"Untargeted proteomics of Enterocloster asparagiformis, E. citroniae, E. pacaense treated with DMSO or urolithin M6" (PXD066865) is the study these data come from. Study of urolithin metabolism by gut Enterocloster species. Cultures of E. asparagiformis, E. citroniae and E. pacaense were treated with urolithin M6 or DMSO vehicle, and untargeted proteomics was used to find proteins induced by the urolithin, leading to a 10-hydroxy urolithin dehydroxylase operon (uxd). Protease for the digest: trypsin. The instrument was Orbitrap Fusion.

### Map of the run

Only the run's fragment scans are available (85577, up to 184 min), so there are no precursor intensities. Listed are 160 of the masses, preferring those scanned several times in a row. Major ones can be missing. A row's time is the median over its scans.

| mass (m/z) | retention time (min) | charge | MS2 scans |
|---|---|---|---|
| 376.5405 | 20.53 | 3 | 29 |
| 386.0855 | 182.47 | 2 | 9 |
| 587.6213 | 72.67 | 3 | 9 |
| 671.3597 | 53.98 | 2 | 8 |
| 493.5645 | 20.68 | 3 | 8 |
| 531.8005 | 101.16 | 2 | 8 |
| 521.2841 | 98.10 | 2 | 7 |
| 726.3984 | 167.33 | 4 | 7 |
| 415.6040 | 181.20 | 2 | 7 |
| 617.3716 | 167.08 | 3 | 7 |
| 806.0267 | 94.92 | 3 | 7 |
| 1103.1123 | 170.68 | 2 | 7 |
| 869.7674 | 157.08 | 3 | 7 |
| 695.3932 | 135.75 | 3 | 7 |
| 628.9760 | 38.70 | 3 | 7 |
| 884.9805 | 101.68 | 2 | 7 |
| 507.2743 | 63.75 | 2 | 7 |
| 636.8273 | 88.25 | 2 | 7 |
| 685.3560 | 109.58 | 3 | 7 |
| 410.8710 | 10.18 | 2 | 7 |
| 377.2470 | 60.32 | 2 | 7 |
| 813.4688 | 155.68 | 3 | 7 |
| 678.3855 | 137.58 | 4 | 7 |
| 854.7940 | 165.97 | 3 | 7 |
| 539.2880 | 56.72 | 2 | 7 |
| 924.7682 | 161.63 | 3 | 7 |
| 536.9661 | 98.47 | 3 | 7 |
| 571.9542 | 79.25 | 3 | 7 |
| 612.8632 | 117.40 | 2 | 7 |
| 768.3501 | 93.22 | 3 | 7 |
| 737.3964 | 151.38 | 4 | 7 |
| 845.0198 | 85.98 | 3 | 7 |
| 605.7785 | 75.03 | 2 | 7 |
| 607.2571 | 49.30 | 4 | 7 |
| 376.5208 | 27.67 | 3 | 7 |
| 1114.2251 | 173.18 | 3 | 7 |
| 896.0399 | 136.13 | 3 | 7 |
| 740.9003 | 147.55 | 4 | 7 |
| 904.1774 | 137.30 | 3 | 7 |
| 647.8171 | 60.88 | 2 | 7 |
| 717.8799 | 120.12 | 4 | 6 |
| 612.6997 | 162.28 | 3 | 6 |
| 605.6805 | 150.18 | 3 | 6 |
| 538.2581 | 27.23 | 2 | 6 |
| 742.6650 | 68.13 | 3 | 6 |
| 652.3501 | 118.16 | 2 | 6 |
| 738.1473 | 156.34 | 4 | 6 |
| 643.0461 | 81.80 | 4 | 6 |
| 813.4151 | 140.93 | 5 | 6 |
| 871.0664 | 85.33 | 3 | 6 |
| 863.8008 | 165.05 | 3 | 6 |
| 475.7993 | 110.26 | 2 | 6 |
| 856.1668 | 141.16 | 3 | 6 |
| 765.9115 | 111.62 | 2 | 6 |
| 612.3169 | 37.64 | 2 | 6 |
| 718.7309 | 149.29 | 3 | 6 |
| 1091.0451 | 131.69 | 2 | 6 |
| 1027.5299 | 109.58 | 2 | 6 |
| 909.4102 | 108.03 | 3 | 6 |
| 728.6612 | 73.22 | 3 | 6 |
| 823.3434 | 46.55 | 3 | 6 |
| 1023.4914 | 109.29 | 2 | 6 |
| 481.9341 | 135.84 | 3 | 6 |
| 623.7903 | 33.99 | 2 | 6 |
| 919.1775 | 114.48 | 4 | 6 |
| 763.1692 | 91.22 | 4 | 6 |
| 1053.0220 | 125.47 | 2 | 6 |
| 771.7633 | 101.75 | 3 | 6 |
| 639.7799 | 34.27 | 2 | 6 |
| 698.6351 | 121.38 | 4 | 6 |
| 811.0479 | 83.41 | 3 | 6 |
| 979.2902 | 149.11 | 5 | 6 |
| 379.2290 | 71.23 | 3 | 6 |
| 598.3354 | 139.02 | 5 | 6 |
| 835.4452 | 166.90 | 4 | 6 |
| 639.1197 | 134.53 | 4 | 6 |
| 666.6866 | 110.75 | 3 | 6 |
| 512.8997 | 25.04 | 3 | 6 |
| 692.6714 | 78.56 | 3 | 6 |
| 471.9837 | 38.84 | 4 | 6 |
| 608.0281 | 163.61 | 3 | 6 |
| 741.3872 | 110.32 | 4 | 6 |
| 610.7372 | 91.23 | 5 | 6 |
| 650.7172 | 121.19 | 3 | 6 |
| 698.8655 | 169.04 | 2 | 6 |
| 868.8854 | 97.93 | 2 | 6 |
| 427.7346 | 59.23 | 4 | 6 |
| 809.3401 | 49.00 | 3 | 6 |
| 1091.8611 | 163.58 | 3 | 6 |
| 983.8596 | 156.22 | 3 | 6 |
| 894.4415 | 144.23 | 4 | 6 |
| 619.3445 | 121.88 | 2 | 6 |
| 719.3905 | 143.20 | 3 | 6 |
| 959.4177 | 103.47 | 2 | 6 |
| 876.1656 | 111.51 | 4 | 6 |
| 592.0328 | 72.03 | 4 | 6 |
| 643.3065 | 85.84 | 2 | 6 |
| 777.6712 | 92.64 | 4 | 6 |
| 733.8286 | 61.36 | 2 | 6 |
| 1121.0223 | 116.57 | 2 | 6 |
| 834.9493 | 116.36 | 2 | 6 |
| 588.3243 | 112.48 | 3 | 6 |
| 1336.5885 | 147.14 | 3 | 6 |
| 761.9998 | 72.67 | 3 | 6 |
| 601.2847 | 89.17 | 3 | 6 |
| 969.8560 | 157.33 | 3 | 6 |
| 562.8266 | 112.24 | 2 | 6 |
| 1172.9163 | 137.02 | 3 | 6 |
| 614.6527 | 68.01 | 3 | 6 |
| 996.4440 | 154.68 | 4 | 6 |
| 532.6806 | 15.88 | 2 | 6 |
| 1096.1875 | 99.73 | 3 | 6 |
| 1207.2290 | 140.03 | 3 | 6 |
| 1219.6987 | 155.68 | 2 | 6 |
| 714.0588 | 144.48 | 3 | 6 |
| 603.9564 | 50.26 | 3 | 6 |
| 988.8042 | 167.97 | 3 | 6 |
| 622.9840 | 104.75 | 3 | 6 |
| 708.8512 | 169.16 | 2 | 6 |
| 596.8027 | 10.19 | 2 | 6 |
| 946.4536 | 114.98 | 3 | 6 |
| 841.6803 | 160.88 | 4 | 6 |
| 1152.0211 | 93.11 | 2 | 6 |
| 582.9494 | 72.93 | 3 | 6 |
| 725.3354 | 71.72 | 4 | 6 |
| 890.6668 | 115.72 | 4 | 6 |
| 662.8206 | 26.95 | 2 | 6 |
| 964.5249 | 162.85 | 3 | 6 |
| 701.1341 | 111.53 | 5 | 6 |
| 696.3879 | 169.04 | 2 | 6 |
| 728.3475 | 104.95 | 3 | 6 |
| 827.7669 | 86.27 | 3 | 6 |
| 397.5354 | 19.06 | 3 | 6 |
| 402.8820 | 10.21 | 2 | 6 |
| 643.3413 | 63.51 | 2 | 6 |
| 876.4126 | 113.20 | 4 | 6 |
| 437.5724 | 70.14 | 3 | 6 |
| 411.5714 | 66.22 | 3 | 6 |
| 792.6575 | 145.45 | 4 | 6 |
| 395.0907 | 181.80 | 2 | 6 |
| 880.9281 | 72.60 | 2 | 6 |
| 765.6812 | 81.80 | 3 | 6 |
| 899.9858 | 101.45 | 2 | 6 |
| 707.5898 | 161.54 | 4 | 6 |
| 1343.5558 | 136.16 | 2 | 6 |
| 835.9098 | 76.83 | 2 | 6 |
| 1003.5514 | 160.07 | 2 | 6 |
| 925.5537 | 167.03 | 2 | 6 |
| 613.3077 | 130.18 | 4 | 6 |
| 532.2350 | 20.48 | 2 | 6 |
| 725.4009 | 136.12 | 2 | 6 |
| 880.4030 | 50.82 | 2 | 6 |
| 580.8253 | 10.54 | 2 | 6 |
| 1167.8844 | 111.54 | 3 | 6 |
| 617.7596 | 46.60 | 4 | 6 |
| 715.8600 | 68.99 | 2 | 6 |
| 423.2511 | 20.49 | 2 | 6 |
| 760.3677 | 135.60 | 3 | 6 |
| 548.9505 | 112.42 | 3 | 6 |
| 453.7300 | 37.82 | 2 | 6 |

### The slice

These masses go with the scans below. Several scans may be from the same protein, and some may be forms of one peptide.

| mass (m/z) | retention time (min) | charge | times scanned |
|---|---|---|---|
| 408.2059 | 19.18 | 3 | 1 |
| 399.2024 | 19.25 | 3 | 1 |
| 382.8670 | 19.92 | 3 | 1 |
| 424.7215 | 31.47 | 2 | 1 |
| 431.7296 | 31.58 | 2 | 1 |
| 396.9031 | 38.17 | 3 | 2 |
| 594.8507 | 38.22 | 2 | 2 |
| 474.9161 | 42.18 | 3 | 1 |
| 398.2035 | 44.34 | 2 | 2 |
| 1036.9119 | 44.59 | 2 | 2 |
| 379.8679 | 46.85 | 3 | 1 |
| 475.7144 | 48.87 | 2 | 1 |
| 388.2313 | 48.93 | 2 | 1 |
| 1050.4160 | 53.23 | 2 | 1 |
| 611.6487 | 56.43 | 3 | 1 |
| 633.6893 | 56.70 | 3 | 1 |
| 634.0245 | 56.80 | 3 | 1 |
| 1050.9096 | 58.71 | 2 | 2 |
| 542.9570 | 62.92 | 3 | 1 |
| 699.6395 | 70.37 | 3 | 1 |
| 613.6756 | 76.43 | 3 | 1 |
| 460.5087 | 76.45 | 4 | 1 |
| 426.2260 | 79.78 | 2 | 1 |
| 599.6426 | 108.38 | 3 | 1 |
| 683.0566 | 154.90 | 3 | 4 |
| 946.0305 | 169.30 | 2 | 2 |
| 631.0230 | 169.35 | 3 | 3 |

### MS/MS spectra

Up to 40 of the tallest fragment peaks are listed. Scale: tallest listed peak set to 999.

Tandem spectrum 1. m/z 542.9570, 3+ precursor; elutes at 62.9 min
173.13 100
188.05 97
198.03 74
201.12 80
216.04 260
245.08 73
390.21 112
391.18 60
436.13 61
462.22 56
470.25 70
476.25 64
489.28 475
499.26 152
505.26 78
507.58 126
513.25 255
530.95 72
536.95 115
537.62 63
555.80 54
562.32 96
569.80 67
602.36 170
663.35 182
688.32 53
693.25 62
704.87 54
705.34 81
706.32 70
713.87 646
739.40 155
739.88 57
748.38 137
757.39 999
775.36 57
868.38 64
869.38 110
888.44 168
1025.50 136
Peak annotations:
| m/z | ion |
|---|---|
| 390.21 | y3 |
| 489.28 | y4 |
| 602.36 | y5 |
| 562.32 | y9^2 |
| 663.35 | y11^2 |
| 713.87 | y12^2 |
| 476.25 | y12^3 |
| 757.39 | y13^2 |
| 505.26 | y13^3 |
| 201.12 | b2 |
| 888.44 | b8 |
| 1025.50 | b9 |
| 513.25 | b9^2 |
| 569.80 | b10^2 |
| 704.87 | y12-18^2 |
| 748.38 | y13-18^2 |
| 173.13 | a2 |
| 536.95 | parent-18^3 |
Matches: {"LSTSDRIDHIVTNR": "99%"}

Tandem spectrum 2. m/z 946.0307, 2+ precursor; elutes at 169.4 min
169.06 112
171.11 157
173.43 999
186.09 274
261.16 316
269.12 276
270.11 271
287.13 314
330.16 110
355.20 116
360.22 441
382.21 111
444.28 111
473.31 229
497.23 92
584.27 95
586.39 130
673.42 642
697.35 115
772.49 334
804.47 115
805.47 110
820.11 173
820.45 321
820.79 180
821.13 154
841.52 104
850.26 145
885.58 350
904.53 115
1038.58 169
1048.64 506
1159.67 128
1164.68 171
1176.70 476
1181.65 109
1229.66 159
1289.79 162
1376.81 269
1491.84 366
Peak annotations:
| m/z | ion |
|---|---|
| 261.16 | y2 |
| 360.22 | y3 |
| 473.31 | y4 |
| 586.39 | y5 |
| 673.42 | y6 |
| 772.49 | y7 |
| 885.58 | y8 |
| 1048.64 | y9 |
| 1176.70 | y10 |
| 1289.79 | y11 |
| 1376.81 | y12 |
| 1491.84 | y13 |
| 186.09 | b2 |
| 287.13 | b3 |
| 1159.67 | y10-17 |
| 169.06 | b2-17 |
| 269.12 | b3-18 |
| 270.11 | b3-17 |
| 382.21 | b4-18 |
| 497.23 | b5-18 |
| 584.27 | b6-18 |
| 697.35 | b7-18 |
| 330.16 | internal TLD |
Matches: {"GQTLDSLQYLVSLIVNK": "99%"}

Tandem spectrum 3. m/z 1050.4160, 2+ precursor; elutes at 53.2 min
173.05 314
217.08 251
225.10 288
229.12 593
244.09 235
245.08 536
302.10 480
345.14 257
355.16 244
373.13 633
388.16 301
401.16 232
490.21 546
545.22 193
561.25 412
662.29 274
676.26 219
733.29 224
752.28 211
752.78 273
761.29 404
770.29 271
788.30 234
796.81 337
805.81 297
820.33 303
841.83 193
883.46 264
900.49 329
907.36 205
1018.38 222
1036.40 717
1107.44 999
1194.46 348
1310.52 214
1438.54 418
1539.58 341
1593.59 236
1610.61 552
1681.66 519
Peak annotations:
| m/z | ion |
|---|---|
| 490.21 | y5 |
| 561.25 | y6 |
| 662.29 | y7 |
| 225.10 | b2 |
| 388.16 | b3 |
| 676.26 | b6 |
| 733.29 | b7 |
| 820.33 | b8 |
| 907.36 | b9 |
| 1036.40 | b10 |
| 1107.44 | b11 |
| 1194.46 | b12 |
| 1438.54 | b14 |
| 1539.58 | b15 |
| 770.29 | b15^2 |
| 1610.61 | b16 |
| 805.81 | b16^2 |
| 1681.66 | b17 |
| 229.12 | y2-18 |
| 401.16 | y4-18 |
| 1018.38 | b10-18 |
| 545.22 | b11-18^2 |
| 761.29 | b15-18^2 |
| 1593.59 | b16-17 |
| 796.81 | b16-18^2 |
| 173.05 | internal GD |
| 217.08 | internal SE |
| 244.09 | internal AGD |
| 245.08 | internal DE |
| 302.10 | internal GDE |
| 373.13 | internal AGDE |
Matches: {"SHYSSNGSSEASDETAAGDEV": "99%"}

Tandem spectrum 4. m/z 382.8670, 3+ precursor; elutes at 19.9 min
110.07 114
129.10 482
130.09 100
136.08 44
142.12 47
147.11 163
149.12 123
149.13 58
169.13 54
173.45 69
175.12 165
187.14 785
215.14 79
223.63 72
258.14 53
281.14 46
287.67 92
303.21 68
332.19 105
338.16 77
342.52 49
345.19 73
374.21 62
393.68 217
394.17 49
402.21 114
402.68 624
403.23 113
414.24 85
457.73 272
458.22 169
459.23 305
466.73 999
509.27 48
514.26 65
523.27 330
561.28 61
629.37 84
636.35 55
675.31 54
Peak annotations:
| m/z | ion |
|---|---|
| 147.11 | y1 |
| 303.21 | y2 |
| 287.67 | y4^2 |
| 345.19 | y5^2 |
| 402.21 | y6^2 |
| 466.73 | y7^2 |
| 523.27 | y8^2 |
| 215.14 | b2 |
| 458.22 | b4 |
| 129.10 | y1-18 |
| 130.09 | y1-17 |
| 457.73 | y7-18^2 |
| 514.26 | y8-18^2 |
| 187.14 | a2 |
Matches: {"TIENDRDRK": "99%"}

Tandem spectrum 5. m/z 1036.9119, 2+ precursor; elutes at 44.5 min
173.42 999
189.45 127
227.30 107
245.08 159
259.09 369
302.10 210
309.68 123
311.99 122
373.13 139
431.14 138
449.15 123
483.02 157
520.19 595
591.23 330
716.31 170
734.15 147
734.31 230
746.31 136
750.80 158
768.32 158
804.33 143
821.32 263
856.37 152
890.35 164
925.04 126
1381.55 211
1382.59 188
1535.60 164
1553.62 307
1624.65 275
Peak annotations:
| m/z | ion |
|---|---|
| 449.15 | y4 |
| 520.19 | y5 |
| 591.23 | y6 |
| 821.32 | y8 |
| 734.31 | b7 |
| 1381.55 | b14 |
| 1553.62 | b16 |
| 1624.65 | b17 |
| 259.09 | y2-18 |
| 431.14 | y4-18 |
| 716.31 | b7-18 |
| 890.35 | b9-18 |
| 1535.60 | b16-18 |
| 768.32 | b16-18^2 |
| 245.08 | internal DE |
| 302.10 | internal GDE |
| 373.13 | internal AGDE |
Matches: {"SHYSSTASSGASEETAAGDEE": "90%"}

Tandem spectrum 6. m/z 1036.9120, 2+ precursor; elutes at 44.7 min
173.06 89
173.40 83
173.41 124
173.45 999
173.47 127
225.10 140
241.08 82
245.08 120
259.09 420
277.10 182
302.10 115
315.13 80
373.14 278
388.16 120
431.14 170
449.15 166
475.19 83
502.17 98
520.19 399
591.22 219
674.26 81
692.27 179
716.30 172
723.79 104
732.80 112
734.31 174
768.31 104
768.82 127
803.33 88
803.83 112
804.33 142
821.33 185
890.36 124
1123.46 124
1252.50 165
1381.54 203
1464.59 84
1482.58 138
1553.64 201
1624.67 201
Same precursor as scan 5 and at about the same time. The peaks in common include scan 5's b7, b14, b16, b17, y4, y5 and y6.
Peak annotations:
| m/z | ion |
|---|---|
| 277.10 | y2 |
| 449.15 | y4 |
| 520.19 | y5 |
| 591.22 | y6 |
| 692.27 | y7 |
| 225.10 | b2 |
| 388.16 | b3 |
| 475.19 | b4 |
| 734.31 | b7 |
| 821.33 | b8 |
| 1123.46 | b12 |
| 1252.50 | b13 |
| 1381.54 | b14 |
| 1482.58 | b15 |
| 1553.64 | b16 |
| 1624.67 | b17 |
| 259.09 | y2-18 |
| 431.14 | y4-18 |
| 502.17 | y5-18 |
| 674.26 | y7-18 |
| 716.30 | b7-18 |
| 803.33 | b8-18 |
| 890.36 | b9-18 |
| 1464.59 | b15-18 |
| 732.80 | b15-18^2 |
| 768.31 | b16-18^2 |
| 803.83 | b17-18^2 |
| 173.06 | internal GD |
| 245.08 | internal DE |
| 302.10 | internal GDE |
| 315.13 | internal AAGD |
| 373.14 | internal AGDE |
| 804.33 | b17-18^2 iso1 |
Matches: {"SHYSSTASSGASEETAAGDEE": "99%"}

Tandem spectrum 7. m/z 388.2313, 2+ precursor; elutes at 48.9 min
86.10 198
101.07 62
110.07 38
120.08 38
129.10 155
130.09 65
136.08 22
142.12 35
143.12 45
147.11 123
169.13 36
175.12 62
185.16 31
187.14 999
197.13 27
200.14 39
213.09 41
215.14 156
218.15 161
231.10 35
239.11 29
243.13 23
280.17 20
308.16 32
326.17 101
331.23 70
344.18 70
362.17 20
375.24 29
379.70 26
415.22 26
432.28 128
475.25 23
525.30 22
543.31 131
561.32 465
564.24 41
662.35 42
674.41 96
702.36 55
Peak annotations:
| m/z | ion |
|---|---|
| 147.11 | y1 |
| 218.15 | y2 |
| 331.23 | y3 |
| 432.28 | y4 |
| 561.32 | y5 |
| 674.41 | y6 |
| 215.14 | b2 |
| 344.18 | b3 |
| 129.10 | y1-18 |
| 130.09 | y1-17 |
| 200.14 | y2-18 |
| 543.31 | y5-18 |
| 197.13 | b2-18 |
| 326.17 | b3-18 |
| 187.14 | a2 |
| 213.09 | internal ET-18 |
| 231.10 | internal ET |
| 243.13 | internal LE |
| 415.22 | internal ETLA |
| 86.10 | imm. L/I |
Matches: {"TLETLAK": "99%"}

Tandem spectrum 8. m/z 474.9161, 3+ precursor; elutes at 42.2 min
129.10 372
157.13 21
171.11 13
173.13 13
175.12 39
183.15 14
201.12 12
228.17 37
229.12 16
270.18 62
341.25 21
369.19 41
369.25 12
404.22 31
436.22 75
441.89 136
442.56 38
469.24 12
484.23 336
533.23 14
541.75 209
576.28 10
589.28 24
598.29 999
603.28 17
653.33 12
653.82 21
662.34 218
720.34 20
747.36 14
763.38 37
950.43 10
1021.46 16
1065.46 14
Peak annotations:
| m/z | ion |
|---|---|
| 175.12 | y1 |
| 369.19 | y5^2 |
| 484.23 | y7^2 |
| 541.75 | y8^2 |
| 598.29 | y9^2 |
| 662.34 | y10^2 |
| 441.89 | y10^3 |
| 228.17 | b2 |
| 341.25 | b3 |
| 720.34 | y5-17 |
| 950.43 | y7-17 |
| 1065.46 | y8-17 |
| 533.23 | y8-17^2 |
| 589.28 | y9-18^2 |
| 653.33 | y10-18^2 |
| 653.82 | y10-17^2 |
| 469.24 | parent-17^3 |
| 201.12 | internal LD-28 |
| 229.12 | internal LD |
Matches: {"VKLDTENYRER": "99%"}

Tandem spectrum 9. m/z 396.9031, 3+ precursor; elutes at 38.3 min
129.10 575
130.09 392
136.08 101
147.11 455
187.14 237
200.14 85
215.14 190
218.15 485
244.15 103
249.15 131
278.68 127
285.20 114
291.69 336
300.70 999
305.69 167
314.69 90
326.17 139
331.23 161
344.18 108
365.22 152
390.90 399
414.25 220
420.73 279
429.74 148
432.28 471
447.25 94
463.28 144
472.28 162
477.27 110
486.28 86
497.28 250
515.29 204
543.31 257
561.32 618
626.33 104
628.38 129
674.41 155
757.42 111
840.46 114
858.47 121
Relative to scan 7, the neutral mass is about 413.24 Da heavier. Shared peaks include scan 7's y1, y2, y3, y4, y5 and y6. Shifted by that mass: scan 7's b2 to 628.38 (b5 here), b3 to 757.42 (b6 here).
Peak annotations:
| m/z | ion |
|---|---|
| 147.11 | y1 |
| 218.15 | y2 |
| 331.23 | y3 |
| 432.28 | y4 |
| 561.32 | y5 |
| 674.41 | y6 |
| 285.20 | b2 |
| 414.25 | b3 |
| 515.29 | b4 |
| 628.38 | b5 |
| 314.69 | b5^2 |
| 757.42 | b6 |
| 858.47 | b7 |
| 429.74 | b7^2 |
| 486.28 | b8^2 |
| 129.10 | y1-18 |
| 130.09 | y1-17 |
| 200.14 | y2-18 |
| 543.31 | y5-18 |
| 497.28 | b4-18 |
| 249.15 | b4-18^2 |
| 305.69 | b5-18^2 |
| 840.46 | b7-18 |
| 420.73 | b7-18^2 |
| 477.27 | b8-18^2 |
| 390.90 | parent-18^3 |
| 187.14 | internal TL-28 |
| 215.14 | internal TL |
| 326.17 | internal ETL-18 |
| 344.18 | internal ETL |
Matches: {"RKETLETLAK": "99%"}

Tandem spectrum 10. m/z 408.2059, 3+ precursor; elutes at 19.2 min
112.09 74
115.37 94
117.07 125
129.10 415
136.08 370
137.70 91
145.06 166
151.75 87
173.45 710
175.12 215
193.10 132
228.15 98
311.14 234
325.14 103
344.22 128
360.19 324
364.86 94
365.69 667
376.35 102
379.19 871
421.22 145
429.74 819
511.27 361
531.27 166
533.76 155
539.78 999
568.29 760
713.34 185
Peak annotations:
| m/z | ion |
|---|---|
| 175.12 | y1 |
| 365.69 | y6^2 |
| 429.74 | y7^2 |
| 511.27 | y8^2 |
| 539.78 | y9^2 |
| 360.19 | y9^3 |
| 568.29 | y10^2 |
| 379.19 | y10^3 |
| 145.06 | b2 |
| 713.34 | y6-17 |
| 421.22 | y7-17^2 |
| 531.27 | y9-17^2 |
| 117.07 | a2 |
| 112.09 | imm. R-17 |
| 136.08 | imm. Y |
Matches: {"SGGYKGNNNRR": "99%"}

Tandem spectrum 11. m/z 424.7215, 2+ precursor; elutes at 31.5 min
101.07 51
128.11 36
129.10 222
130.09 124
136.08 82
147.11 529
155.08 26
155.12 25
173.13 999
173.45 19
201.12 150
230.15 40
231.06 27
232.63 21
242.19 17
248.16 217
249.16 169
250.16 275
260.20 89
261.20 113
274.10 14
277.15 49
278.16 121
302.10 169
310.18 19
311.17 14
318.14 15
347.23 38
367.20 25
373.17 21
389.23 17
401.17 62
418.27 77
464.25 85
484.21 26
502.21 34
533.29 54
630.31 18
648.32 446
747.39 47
Peak annotations:
| m/z | ion |
|---|---|
| 147.11 | y1 |
| 248.16 | y2 |
| 347.23 | y3 |
| 418.27 | y4 |
| 533.29 | y5 |
| 648.32 | y6 |
| 747.39 | y7 |
| 201.12 | b2 |
| 502.21 | b5 |
| 129.10 | y1-18 |
| 130.09 | y1-17 |
| 230.15 | y2-18 |
| 630.31 | y6-18 |
| 484.21 | b5-18 |
| 173.13 | a2 |
| 231.06 | internal DD |
| 302.10 | internal DDA |
| 401.17 | internal VDDA |
Matches: {"TVDDAVTK": "99%"}

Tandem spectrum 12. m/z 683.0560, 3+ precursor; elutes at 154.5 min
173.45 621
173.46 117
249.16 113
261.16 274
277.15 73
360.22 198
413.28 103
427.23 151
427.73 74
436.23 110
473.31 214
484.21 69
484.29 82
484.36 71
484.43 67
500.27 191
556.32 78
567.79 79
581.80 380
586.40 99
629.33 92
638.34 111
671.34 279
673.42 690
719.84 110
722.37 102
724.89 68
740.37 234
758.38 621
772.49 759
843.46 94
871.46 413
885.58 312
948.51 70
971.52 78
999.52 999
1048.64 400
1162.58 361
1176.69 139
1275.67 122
Compared with scan 2, this peptide measures about 156.10 Da heavier. Shared peaks include scan 2's y3, y4, y5, y6, y7, y8, y9 and y10.
Peak annotations:
| m/z | ion |
|---|---|
| 261.16 | y2 |
| 360.22 | y3 |
| 473.31 | y4 |
| 586.40 | y5 |
| 673.42 | y6 |
| 772.49 | y7 |
| 885.58 | y8 |
| 1048.64 | y9 |
| 1176.69 | y10 |
| 556.32 | b5 |
| 671.34 | b6 |
| 758.38 | b7 |
| 871.46 | b8 |
| 436.23 | b8^2 |
| 999.52 | b9 |
| 500.27 | b9^2 |
| 1162.58 | b10 |
| 581.80 | b10^2 |
| 1275.67 | b11 |
| 638.34 | b11^2 |
| 740.37 | b7-18 |
| 427.23 | b8-18^2 |
| 427.73 | b8-17^2 |
| 629.33 | b11-18^2 |
| 249.16 | internal YL-28 |
| 277.15 | internal YL |
| 413.28 | internal LVSL |
Matches: {"RGQTLDSLQYLVSLIVNK": "99%"}

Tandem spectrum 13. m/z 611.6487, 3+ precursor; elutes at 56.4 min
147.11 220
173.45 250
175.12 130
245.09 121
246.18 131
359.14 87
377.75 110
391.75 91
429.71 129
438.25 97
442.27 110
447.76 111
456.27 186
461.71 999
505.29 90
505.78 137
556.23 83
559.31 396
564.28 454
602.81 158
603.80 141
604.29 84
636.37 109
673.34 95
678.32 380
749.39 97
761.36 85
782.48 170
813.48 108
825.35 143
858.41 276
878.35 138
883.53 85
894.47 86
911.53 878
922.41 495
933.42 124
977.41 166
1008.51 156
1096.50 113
Peak annotations:
| m/z | ion |
|---|---|
| 175.12 | y1 |
| 564.28 | y4 |
| 678.32 | y5 |
| 825.35 | y6 |
| 922.41 | y7 |
| 461.71 | y7^2 |
| 782.48 | b7 |
| 391.75 | b7^2 |
| 911.53 | b8 |
| 456.27 | b8^2 |
| 858.41 | y7-64 |
| 429.71 | y7-64^2 |
| 883.53 | a8 |
| 245.09 | internal PM[Oxidation] |
| 359.14 | internal PM[Oxidation]N |
Matches: {"TKRPVSLEPM[Oxidation]NPYER": "90%"}

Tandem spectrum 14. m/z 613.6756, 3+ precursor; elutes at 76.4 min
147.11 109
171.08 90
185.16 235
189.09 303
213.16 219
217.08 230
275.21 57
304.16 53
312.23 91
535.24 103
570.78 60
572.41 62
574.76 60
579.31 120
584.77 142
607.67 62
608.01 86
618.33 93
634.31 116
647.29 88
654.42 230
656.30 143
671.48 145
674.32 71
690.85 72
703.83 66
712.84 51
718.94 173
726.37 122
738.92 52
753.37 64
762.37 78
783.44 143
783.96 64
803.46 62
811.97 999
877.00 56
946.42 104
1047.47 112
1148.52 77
Peak annotations:
| m/z | ion |
|---|---|
| 147.11 | y1 |
| 275.21 | y2 |
| 572.41 | y5 |
| 671.48 | y6 |
| 654.42 | y11^2 |
| 718.94 | y12^2 |
| 811.97 | y14^2 |
| 217.08 | b2 |
| 535.24 | b9^2 |
| 584.77 | b10^2 |
| 634.31 | b11^2 |
| 690.85 | b12^2 |
| 726.37 | b13^2 |
| 803.46 | y14-17^2 |
| 189.09 | a2 |
| 607.67 | parent-18^3 |
| 608.01 | parent-17^3 |
| 185.16 | internal VI-28 |
| 213.16 | internal VI |
| 312.23 | internal VVI |
Matches: {"SEGEEPFRHVVIALKK": "99%"}

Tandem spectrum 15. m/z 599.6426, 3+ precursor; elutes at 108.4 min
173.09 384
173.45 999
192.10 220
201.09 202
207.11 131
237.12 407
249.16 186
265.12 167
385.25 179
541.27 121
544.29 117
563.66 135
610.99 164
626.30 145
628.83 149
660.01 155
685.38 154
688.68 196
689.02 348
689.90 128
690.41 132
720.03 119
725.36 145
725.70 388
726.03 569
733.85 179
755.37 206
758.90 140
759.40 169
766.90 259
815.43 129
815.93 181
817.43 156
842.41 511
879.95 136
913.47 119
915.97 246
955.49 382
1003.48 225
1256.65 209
Peak annotations:
| m/z | ion |
|---|---|
| 755.37 | y6 |
| 842.41 | y7 |
| 955.49 | y8 |
| 1256.65 | y11 |
| 628.83 | y11^2 |
| 685.38 | y12^2 |
| 766.90 | y13^2 |
| 817.43 | y14^2 |
| 265.12 | b2 |
| 541.27 | b4 |
| 237.12 | a2 |
Matches: {"YTYITSIISGC[+58.0055]YVKK": "90%"}

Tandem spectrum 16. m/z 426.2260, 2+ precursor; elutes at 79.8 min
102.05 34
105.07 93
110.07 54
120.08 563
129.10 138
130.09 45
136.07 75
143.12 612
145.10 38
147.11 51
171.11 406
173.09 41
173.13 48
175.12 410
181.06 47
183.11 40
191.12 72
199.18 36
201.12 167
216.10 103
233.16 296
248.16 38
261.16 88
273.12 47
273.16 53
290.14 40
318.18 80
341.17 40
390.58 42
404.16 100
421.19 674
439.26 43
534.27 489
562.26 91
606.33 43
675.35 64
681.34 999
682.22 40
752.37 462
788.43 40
Peak annotations:
| m/z | ion |
|---|---|
| 175.12 | y1 |
| 290.14 | y2 |
| 421.19 | y3 |
| 534.27 | y4 |
| 681.34 | y5 |
| 341.17 | y5^2 |
| 752.37 | y6 |
| 171.11 | b2 |
| 318.18 | b3 |
| 273.12 | y2-17 |
| 404.16 | y3-17 |
| 143.12 | a2 |
| 233.16 | internal FI-28 |
| 261.16 | internal FI |
| 120.08 | imm. F |
Matches: {"VAFIMDR": "99%"}

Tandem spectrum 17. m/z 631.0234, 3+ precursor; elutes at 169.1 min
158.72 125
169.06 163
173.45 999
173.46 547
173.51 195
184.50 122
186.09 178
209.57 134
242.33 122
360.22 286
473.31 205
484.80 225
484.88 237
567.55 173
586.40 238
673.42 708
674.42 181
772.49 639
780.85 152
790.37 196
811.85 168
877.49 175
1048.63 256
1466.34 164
Same neutral mass as scan 2, in a different charge state and at about the same time. The peaks in common include scan 2's b2, y3, y4, y5, y6, y7 and y9.
Peak annotations:
| m/z | ion |
|---|---|
| 360.22 | y3 |
| 473.31 | y4 |
| 586.40 | y5 |
| 673.42 | y6 |
| 772.49 | y7 |
| 1048.63 | y9 |
| 186.09 | b2 |
| 169.06 | b2-17 |
Matches: {"GQTLDSLQYLVSLIVNK": "90%"}

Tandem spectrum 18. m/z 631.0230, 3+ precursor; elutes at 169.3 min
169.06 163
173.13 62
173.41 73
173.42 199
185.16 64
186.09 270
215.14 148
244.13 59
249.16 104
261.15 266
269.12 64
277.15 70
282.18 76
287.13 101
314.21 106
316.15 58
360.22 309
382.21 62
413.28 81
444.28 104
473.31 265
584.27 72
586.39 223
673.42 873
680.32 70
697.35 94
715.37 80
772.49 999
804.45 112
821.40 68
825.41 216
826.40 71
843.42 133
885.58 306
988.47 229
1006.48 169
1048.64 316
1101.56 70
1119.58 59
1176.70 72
The same neutral mass as scan 2, in a different charge state and at about the same time. Recurring here: scan 2's y3, y4, y5, y6, y7, y8, y9 and y10.
Peak annotations:
| m/z | ion |
|---|---|
| 261.15 | y2 |
| 360.22 | y3 |
| 473.31 | y4 |
| 586.39 | y5 |
| 673.42 | y6 |
| 772.49 | y7 |
| 885.58 | y8 |
| 1048.64 | y9 |
| 1176.70 | y10 |
| 186.09 | b2 |
| 287.13 | b3 |
| 843.42 | b8 |
| 1006.48 | b9 |
| 1119.58 | b10 |
| 244.13 | y2-17 |
| 169.06 | b2-17 |
| 269.12 | b3-18 |
| 382.21 | b4-18 |
| 584.27 | b6-18 |
| 697.35 | b7-18 |
| 825.41 | b8-18 |
| 826.40 | b8-17 |
| 988.47 | b9-18 |
| 1101.56 | b10-18 |
| 215.14 | internal TL |
| 249.16 | internal YL-28 |
| 277.15 | internal YL |
| 314.21 | internal SLI |
| 316.15 | internal LDS |
| 413.28 | internal LVSL |
Matches: {"GQTLDSLQYLVSLIVNK": "99%"}

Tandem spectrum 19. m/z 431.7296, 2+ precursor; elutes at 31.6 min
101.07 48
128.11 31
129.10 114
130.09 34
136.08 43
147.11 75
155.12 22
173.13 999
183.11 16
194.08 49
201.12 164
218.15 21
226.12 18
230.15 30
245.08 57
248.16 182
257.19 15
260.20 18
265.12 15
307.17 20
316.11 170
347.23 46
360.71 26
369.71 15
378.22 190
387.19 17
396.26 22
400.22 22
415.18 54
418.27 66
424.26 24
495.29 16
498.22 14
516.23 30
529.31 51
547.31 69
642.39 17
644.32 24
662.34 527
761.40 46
Peak annotations:
| m/z | ion |
|---|---|
| 147.11 | y1 |
| 248.16 | y2 |
| 347.23 | y3 |
| 418.27 | y4 |
| 547.31 | y5 |
| 662.34 | y6 |
| 761.40 | y7 |
| 201.12 | b2 |
| 516.23 | b5 |
| 129.10 | y1-18 |
| 130.09 | y1-17 |
| 230.15 | y2-18 |
| 644.32 | y6-18 |
| 183.11 | b2-18 |
| 498.22 | b5-18 |
| 173.13 | a2 |
| 245.08 | internal DE |
| 316.11 | internal DEA |
| 415.18 | internal VDEA |
Matches: {"TVDEAVTK": "99%"}

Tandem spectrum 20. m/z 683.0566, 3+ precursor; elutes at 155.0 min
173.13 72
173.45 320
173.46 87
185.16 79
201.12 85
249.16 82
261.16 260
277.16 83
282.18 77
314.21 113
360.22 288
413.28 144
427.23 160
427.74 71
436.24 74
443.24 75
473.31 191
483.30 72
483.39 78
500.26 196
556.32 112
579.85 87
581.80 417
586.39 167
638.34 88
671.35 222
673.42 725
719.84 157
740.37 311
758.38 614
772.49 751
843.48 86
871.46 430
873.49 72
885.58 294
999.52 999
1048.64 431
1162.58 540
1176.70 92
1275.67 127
The same precursor as scan 12. The peaks in common include scan 12's y3, y4, y5, y6, y7, y8, y9 and y10.
Peak annotations:
| m/z | ion |
|---|---|
| 261.16 | y2 |
| 360.22 | y3 |
| 473.31 | y4 |
| 586.39 | y5 |
| 673.42 | y6 |
| 772.49 | y7 |
| 885.58 | y8 |
| 1048.64 | y9 |
| 1176.70 | y10 |
| 443.24 | b4 |
| 556.32 | b5 |
| 671.35 | b6 |
| 758.38 | b7 |
| 871.46 | b8 |
| 436.24 | b8^2 |
| 999.52 | b9 |
| 500.26 | b9^2 |
| 1162.58 | b10 |
| 581.80 | b10^2 |
| 1275.67 | b11 |
| 638.34 | b11^2 |
| 579.85 | y10-18^2 |
| 740.37 | b7-18 |
| 427.23 | b8-18^2 |
| 173.13 | internal SL-28 |
| 201.12 | internal SL |
| 249.16 | internal YL-28 |
| 277.16 | internal YL |
| 314.21 | internal SLI |
| 413.28 | internal LVSL |
Matches: {"RGQTLDSLQYLVSLIVNK": "99%"}

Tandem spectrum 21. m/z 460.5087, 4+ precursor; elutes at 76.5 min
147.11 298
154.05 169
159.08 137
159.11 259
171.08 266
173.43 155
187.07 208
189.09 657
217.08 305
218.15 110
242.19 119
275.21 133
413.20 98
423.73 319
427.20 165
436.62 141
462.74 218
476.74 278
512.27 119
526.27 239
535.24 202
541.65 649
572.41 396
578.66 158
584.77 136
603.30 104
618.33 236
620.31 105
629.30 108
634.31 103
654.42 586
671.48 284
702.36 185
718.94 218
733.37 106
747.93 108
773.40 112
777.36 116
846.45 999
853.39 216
Same neutral mass as scan 14, in a different charge state and at about the same time. Shared peaks include that scan's b10^2, b11^2, y1, y2, y5, y6, y11^2 and y12^2.
Peak annotations:
| m/z | ion |
|---|---|
| 147.11 | y1 |
| 275.21 | y2 |
| 572.41 | y5 |
| 671.48 | y6 |
| 654.42 | y11^2 |
| 436.62 | y11^3 |
| 718.94 | y12^2 |
| 541.65 | y14^3 |
| 217.08 | b2 |
| 535.24 | b9^2 |
| 584.77 | b10^2 |
| 634.31 | b11^2 |
| 189.09 | a2 |
| 159.08 | internal EG-28 |
| 187.07 | internal EG |
| 242.19 | internal LK |
Matches: {"SEGEEPFRHVVIALKK": "99%"}

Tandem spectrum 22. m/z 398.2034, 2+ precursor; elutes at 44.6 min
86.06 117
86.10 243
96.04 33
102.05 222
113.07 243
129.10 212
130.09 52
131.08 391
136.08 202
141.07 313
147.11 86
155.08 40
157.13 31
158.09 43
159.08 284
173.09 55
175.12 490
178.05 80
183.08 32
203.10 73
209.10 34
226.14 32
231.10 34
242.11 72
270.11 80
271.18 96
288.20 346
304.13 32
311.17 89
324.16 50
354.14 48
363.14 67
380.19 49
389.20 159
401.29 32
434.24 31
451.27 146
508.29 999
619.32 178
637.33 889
Peak annotations:
| m/z | ion |
|---|---|
| 175.12 | y1 |
| 288.20 | y2 |
| 451.27 | y3 |
| 508.29 | y4 |
| 637.33 | y5 |
| 159.08 | b2 |
| 158.09 | y1-17 |
| 271.18 | y2-17 |
| 434.24 | y3-17 |
| 619.32 | y5-18 |
| 141.07 | b2-18 |
| 270.11 | b3-18 |
| 131.08 | a2 |
| 389.20 | parent-18^2 |
| 203.10 | internal TE-28 |
| 231.10 | internal TE |
| 86.10 | imm. L/I |
| 102.05 | imm. E |
| 136.08 | imm. Y |
Matches: {"GTEGYLR": "90%"}

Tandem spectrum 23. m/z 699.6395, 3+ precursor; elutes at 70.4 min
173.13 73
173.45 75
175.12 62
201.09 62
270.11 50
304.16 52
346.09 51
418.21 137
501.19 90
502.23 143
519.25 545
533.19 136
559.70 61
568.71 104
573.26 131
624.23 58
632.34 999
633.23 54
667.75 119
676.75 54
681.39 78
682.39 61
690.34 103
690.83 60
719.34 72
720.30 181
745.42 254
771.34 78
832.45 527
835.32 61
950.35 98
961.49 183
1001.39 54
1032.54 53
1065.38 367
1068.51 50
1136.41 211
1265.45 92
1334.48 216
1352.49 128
Peak annotations:
| m/z | ion |
|---|---|
| 175.12 | y1 |
| 304.16 | y2 |
| 418.21 | y3 |
| 519.25 | y4 |
| 632.34 | y5 |
| 745.42 | y6 |
| 832.45 | y7 |
| 961.49 | y8 |
| 502.23 | b4 |
| 573.26 | b5 |
| 720.30 | b6 |
| 835.32 | b7 |
| 950.35 | b8 |
| 1065.38 | b9 |
| 533.19 | b9^2 |
| 1136.41 | b10 |
| 568.71 | b10^2 |
| 1265.45 | b11 |
| 633.23 | b11^2 |
| 1352.49 | b12 |
| 676.75 | b12^2 |
| 1001.39 | b9-64 |
| 559.70 | b10-18^2 |
| 624.23 | b11-18^2 |
| 1334.48 | b12-18 |
| 667.75 | b12-18^2 |
| 201.09 | internal AE |
| 346.09 | internal DDD |
Matches: {"RTEDAM[Oxidation]DDDAESIITNER": "99%"}

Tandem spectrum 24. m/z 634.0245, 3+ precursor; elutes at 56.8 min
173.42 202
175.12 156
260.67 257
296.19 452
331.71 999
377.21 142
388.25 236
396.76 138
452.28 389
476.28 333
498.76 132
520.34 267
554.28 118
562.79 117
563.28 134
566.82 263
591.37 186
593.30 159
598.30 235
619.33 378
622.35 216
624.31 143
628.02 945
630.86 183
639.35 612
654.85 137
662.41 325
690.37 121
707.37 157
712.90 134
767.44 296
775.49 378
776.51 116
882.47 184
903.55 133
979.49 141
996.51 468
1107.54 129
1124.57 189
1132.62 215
Peak annotations:
| m/z | ion |
|---|---|
| 175.12 | y1 |
| 377.21 | y3 |
| 476.28 | y4 |
| 639.35 | y5 |
| 767.44 | y6 |
| 882.47 | y7 |
| 996.51 | y8 |
| 498.76 | y8^2 |
| 1124.57 | y9 |
| 562.79 | y9^2 |
| 619.33 | y10^2 |
| 654.85 | y11^2 |
| 690.37 | y12^2 |
| 520.34 | b4 |
| 260.67 | b4^2 |
| 591.37 | b5 |
| 296.19 | b5^2 |
| 662.41 | b6 |
| 331.71 | b6^2 |
| 775.49 | b7 |
| 388.25 | b7^2 |
| 903.55 | b8 |
| 452.28 | b8^2 |
| 1132.62 | b10 |
| 566.82 | b10^2 |
| 630.86 | b11^2 |
| 979.49 | y8-17 |
| 1107.54 | y9-17 |
| 622.35 | b11-17^2 |
| 628.02 | parent-17^3 |
Matches: {"RIIHAALQNDKYVTTR with an M+1 precursor": "99%"}

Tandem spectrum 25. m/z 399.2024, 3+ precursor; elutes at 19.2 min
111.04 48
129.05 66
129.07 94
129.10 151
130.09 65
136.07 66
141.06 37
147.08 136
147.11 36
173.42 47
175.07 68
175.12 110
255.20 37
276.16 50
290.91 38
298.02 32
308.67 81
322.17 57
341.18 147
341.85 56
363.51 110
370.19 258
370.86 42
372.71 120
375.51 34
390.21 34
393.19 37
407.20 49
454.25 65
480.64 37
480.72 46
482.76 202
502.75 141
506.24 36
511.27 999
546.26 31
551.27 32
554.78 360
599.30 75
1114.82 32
Peak annotations:
| m/z | ion |
|---|---|
| 175.12 | y1 |
| 308.67 | y5^2 |
| 372.71 | y6^2 |
| 454.25 | y7^2 |
| 482.76 | y8^2 |
| 322.17 | y8^3 |
| 511.27 | y9^2 |
| 341.18 | y9^3 |
| 554.78 | y10^2 |
| 370.19 | y10^3 |
| 175.07 | b2 |
| 599.30 | y5-17 |
| 502.75 | y9-17^2 |
| 147.08 | a2 |
| 136.07 | imm. Y |
Matches: {"SSGGYKGNNRR": "99%"}

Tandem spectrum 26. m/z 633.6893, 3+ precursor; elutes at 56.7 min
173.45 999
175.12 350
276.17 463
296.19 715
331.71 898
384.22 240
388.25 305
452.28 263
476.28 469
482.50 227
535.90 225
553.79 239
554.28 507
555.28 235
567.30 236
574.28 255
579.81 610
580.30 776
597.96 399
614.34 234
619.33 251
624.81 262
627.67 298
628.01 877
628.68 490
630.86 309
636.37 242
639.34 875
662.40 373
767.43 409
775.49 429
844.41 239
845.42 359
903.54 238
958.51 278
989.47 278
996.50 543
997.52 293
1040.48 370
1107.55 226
Peak annotations:
| m/z | ion |
|---|---|
| 175.12 | y1 |
| 276.17 | y2 |
| 476.28 | y4 |
| 639.34 | y5 |
| 767.43 | y6 |
| 384.22 | y6^2 |
| 996.50 | y8 |
| 296.19 | b5^2 |
| 662.40 | b6 |
| 331.71 | b6^2 |
| 775.49 | b7 |
| 388.25 | b7^2 |
| 903.54 | b8 |
| 452.28 | b8^2 |
| 630.86 | b11^2 |
| 628.01 | parent-17^3 |
Matches: {"RIIHAALQNDKYVTTR": "99%"}

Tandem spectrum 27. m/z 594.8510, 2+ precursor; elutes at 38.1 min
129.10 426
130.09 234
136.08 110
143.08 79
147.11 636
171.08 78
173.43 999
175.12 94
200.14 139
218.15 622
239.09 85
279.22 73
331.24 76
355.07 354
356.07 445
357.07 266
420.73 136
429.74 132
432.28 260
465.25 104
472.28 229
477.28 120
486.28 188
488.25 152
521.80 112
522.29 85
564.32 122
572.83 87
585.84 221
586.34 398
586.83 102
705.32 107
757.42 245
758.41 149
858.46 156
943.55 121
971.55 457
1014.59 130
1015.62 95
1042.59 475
The same neutral mass as scan 9, in a different charge state and at about the same time. The peaks in common include scan 9's b6, b7, b7^2, b8^2, y1, y2, y3 and y4.
Peak annotations:
| m/z | ion |
|---|---|
| 147.11 | y1 |
| 218.15 | y2 |
| 331.24 | y3 |
| 432.28 | y4 |
| 757.42 | b6 |
| 858.46 | b7 |
| 429.74 | b7^2 |
| 971.55 | b8 |
| 486.28 | b8^2 |
| 1042.59 | b9 |
| 521.80 | b9^2 |
| 129.10 | y1-18 |
| 130.09 | y1-17 |
| 200.14 | y2-18 |
| 1014.59 | y9-18 |
| 420.73 | b7-18^2 |
| 477.28 | b8-18^2 |
| 585.84 | parent-18^2 |
| 586.34 | parent-17^2 |
Matches: {"RKETLETLAK": "90%"}

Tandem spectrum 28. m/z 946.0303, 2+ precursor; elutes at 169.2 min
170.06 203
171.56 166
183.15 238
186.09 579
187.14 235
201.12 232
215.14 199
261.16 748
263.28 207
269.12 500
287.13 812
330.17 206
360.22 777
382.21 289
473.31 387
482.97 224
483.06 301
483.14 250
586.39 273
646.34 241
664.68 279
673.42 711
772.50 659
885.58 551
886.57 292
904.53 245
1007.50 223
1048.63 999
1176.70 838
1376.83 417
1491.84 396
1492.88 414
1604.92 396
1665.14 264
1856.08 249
Same precursor as scan 2 and at about the same time. Shared peaks include scan 2's y5, y6, y7, y8, y9, y10, y12 and y13.
Peak annotations:
| m/z | ion |
|---|---|
| 261.16 | y2 |
| 360.22 | y3 |
| 473.31 | y4 |
| 586.39 | y5 |
| 673.42 | y6 |
| 772.50 | y7 |
| 885.58 | y8 |
| 1048.63 | y9 |
| 1176.70 | y10 |
| 1376.83 | y12 |
| 1491.84 | y13 |
| 1604.92 | y14 |
| 186.09 | b2 |
| 287.13 | b3 |
| 269.12 | b3-18 |
| 382.21 | b4-18 |
| 187.14 | internal TL-28 |
| 201.12 | internal SL |
| 215.14 | internal TL |
| 330.17 | internal TLD |
Matches: {"GQTLDSLQYLVSLIVNK": "99%"}

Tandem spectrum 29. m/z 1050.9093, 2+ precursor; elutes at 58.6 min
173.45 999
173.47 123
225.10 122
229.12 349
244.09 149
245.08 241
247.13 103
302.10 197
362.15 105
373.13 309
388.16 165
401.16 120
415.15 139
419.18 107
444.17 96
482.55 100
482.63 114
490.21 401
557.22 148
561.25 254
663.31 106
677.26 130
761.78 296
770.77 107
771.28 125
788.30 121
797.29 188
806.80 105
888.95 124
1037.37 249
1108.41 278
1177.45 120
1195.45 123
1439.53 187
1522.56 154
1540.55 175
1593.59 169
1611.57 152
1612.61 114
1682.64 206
Relative to scan 3, this peptide measures about 0.99 Da heavier. Recurring here: scan 3's b2, b3, y5 and y6. Shifted by that mass: scan 3's b6 to 677.26, b10 to 1037.37, b11 to 1108.41, b12 to 1195.45, b14 to 1439.53.
Peak annotations:
| m/z | ion |
|---|---|
| 247.13 | y2 |
| 362.15 | y3 |
| 419.18 | y4 |
| 490.21 | y5 |
| 561.25 | y6 |
| 225.10 | b2 |
| 388.16 | b3 |
| 677.26 | b6 |
| 1037.37 | b10 |
| 1108.41 | b11 |
| 1195.45 | b12 |
| 1439.53 | b14 |
| 1540.55 | b15 |
| 770.77 | b15^2 |
| 1611.57 | b16 |
| 1682.64 | b17 |
| 229.12 | y2-18 |
| 401.16 | y4-18 |
| 1177.45 | b12-18 |
| 1522.56 | b15-18 |
| 761.78 | b15-18^2 |
| 1593.59 | b16-18 |
| 797.29 | b16-18^2 |
| 244.09 | internal AGD |
| 245.08 | internal DE |
| 302.10 | internal GDE |
| 373.13 | internal AGDE |
Matches: {"SHYSSN[Deamidated]GSSEASDETAAGDEV": "95%"}

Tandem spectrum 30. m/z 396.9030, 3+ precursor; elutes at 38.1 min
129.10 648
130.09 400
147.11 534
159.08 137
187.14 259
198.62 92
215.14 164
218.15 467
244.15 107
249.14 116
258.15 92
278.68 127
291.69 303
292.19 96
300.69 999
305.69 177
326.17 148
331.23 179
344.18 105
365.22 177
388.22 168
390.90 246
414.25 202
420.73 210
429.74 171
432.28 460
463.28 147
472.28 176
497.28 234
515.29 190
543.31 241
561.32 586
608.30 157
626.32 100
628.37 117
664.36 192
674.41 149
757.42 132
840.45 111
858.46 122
Same neutral mass as scan 27, at another charge and at about the same time. The peaks in common include scan 27's b6, b7, b7^2, y1, y2, y3 and y4.
Peak annotations:
| m/z | ion |
|---|---|
| 147.11 | y1 |
| 218.15 | y2 |
| 331.23 | y3 |
| 432.28 | y4 |
| 561.32 | y5 |
| 674.41 | y6 |
| 414.25 | b3 |
| 515.29 | b4 |
| 258.15 | b4^2 |
| 628.37 | b5 |
| 757.42 | b6 |
| 858.46 | b7 |
| 429.74 | b7^2 |
| 129.10 | y1-18 |
| 130.09 | y1-17 |
| 543.31 | y5-18 |
| 198.62 | b3-18^2 |
| 497.28 | b4-18 |
| 249.14 | b4-18^2 |
| 305.69 | b5-18^2 |
| 840.45 | b7-18 |
| 420.73 | b7-18^2 |
| 390.90 | parent-18^3 |
| 187.14 | internal TL-28 |
| 215.14 | internal TL |
| 326.17 | internal ETL-18 |
| 344.18 | internal ETL |
Matches: {"RKETLETLAK": "99%"}

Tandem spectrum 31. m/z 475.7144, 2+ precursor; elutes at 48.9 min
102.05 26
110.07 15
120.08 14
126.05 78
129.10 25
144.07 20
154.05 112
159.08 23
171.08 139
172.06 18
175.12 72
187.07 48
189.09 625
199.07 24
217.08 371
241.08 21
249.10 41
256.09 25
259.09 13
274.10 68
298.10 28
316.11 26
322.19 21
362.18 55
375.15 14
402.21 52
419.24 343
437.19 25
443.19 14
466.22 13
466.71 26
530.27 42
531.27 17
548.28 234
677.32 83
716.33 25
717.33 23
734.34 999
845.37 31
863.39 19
Peak annotations:
| m/z | ion |
|---|---|
| 175.12 | y1 |
| 322.19 | y2 |
| 419.24 | y3 |
| 548.28 | y4 |
| 677.32 | y5 |
| 734.34 | y6 |
| 863.39 | y7 |
| 217.08 | b2 |
| 274.10 | b3 |
| 402.21 | y3-17 |
| 530.27 | y4-18 |
| 716.33 | y6-18 |
| 845.37 | y7-18 |
| 199.07 | b2-18 |
| 256.09 | b3-18 |
| 189.09 | a2 |
| 466.71 | parent-18^2 |
| 159.08 | internal EG-28 |
| 187.07 | internal EG |
| 241.08 | internal EE-18 |
| 259.09 | internal EE |
| 298.10 | internal EGE-18 |
| 316.11 | internal EGE |
| 102.05 | imm. E |
| 120.08 | imm. F |
Matches: {"SEGEEPFR": "99%"}

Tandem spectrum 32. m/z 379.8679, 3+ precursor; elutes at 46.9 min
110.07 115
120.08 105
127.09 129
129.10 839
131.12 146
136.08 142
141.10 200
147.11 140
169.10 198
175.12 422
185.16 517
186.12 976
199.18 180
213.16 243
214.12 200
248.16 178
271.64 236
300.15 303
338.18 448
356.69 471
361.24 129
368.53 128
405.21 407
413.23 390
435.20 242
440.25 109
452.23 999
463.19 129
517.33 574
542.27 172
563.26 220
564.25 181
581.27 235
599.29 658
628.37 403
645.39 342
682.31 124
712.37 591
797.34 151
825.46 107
Peak annotations:
| m/z | ion |
|---|---|
| 175.12 | y1 |
| 338.18 | y2 |
| 452.23 | y3 |
| 581.27 | y4 |
| 682.31 | y5 |
| 797.34 | y6 |
| 435.20 | y3-17 |
| 563.26 | y4-18 |
| 136.08 | imm. Y |
Matches: {"VKLDTENYR": "98%"}
Likely also present: NVVLLGHGGSGK [z=3] - y1 147.11, b2 214.12, y5 405.21, y6 542.27, y7 599.29, y8 712.37, y9 825.46

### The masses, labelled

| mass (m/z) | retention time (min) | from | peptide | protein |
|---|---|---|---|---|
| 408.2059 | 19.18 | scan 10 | SGGYKGNNNRR | khpB |
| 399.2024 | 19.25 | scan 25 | SSGGYKGNNRR | a variant or close relative of khpB |
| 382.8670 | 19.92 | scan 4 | TIENDRDRK | feoB |
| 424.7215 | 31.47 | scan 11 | TVDDAVTK | khpB |
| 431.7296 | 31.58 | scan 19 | TVDEAVTK | a variant or close relative of khpB |
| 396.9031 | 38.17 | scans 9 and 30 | RKETLETLAK | khpB |
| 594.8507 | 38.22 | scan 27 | RKETLETLAK | khpB |
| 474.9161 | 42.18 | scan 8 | VKLDTENYRER | khpB |
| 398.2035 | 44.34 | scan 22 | GTEGYLR | khpB |
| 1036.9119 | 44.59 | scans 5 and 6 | SHYSSTASSGASEETAAGDEE | a variant or close relative of khpB |
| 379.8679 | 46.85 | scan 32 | VKLDTENYR | khpB |
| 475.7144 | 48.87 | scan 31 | SEGEEPFR | khpB |
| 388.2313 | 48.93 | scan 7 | TLETLAK | khpB |
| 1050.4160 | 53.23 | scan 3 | SHYSSNGSSEASDETAAGDEV | khpB |
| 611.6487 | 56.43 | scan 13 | TKRPVSLEPM[Oxidation]NPYER | khpB |
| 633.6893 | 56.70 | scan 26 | RIIHAALQNDKYVTTR | khpB |
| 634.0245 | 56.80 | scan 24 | RIIHAALQNDKYVTTR with an M+1 precursor | khpB |
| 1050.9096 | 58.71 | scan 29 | SHYSSN[Deamidated]GSSEASDETAAGDEV | khpB |
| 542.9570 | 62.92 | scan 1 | LSTSDRIDHIVTNR | feoB |
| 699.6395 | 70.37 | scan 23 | RTEDAM[Oxidation]DDDAESIITNER | feoB |
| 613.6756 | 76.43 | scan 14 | SEGEEPFRHVVIALKK | khpB |
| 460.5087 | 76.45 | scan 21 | SEGEEPFRHVVIALKK | khpB |
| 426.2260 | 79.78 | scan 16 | VAFIMDR | feoB |
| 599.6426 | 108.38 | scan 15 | YTYITSIISGC[+58.0055]YVKK | feoB |
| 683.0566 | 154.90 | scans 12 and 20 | RGQTLDSLQYLVSLIVNK | khpB |
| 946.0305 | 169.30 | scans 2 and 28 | GQTLDSLQYLVSLIVNK | khpB |
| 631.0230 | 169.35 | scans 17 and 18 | GQTLDSLQYLVSLIVNK | khpB |

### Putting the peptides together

- Scans 1, 4, 15, 16 and 23: 5 peptides of Ferrous iron transport protein B (feoB, A0A3E2VMJ9, Enterocloster citroniae). These scans cover residues 227-259, 264-277, 384-390 and 421-429 of its 724 residues.
- Scans 2, 3, 5, 6, 7, 8, 9, 10, 11, 12, 13, 14, 17, 18, 19, 20, 21, 22, 24, 25, 26, 27, 28, 29, 30, 31 and 32: 17 peptides of RNA-binding protein KhpB (khpB, A0A3E2V1K7, Enterocloster citroniae) or of its close relatives.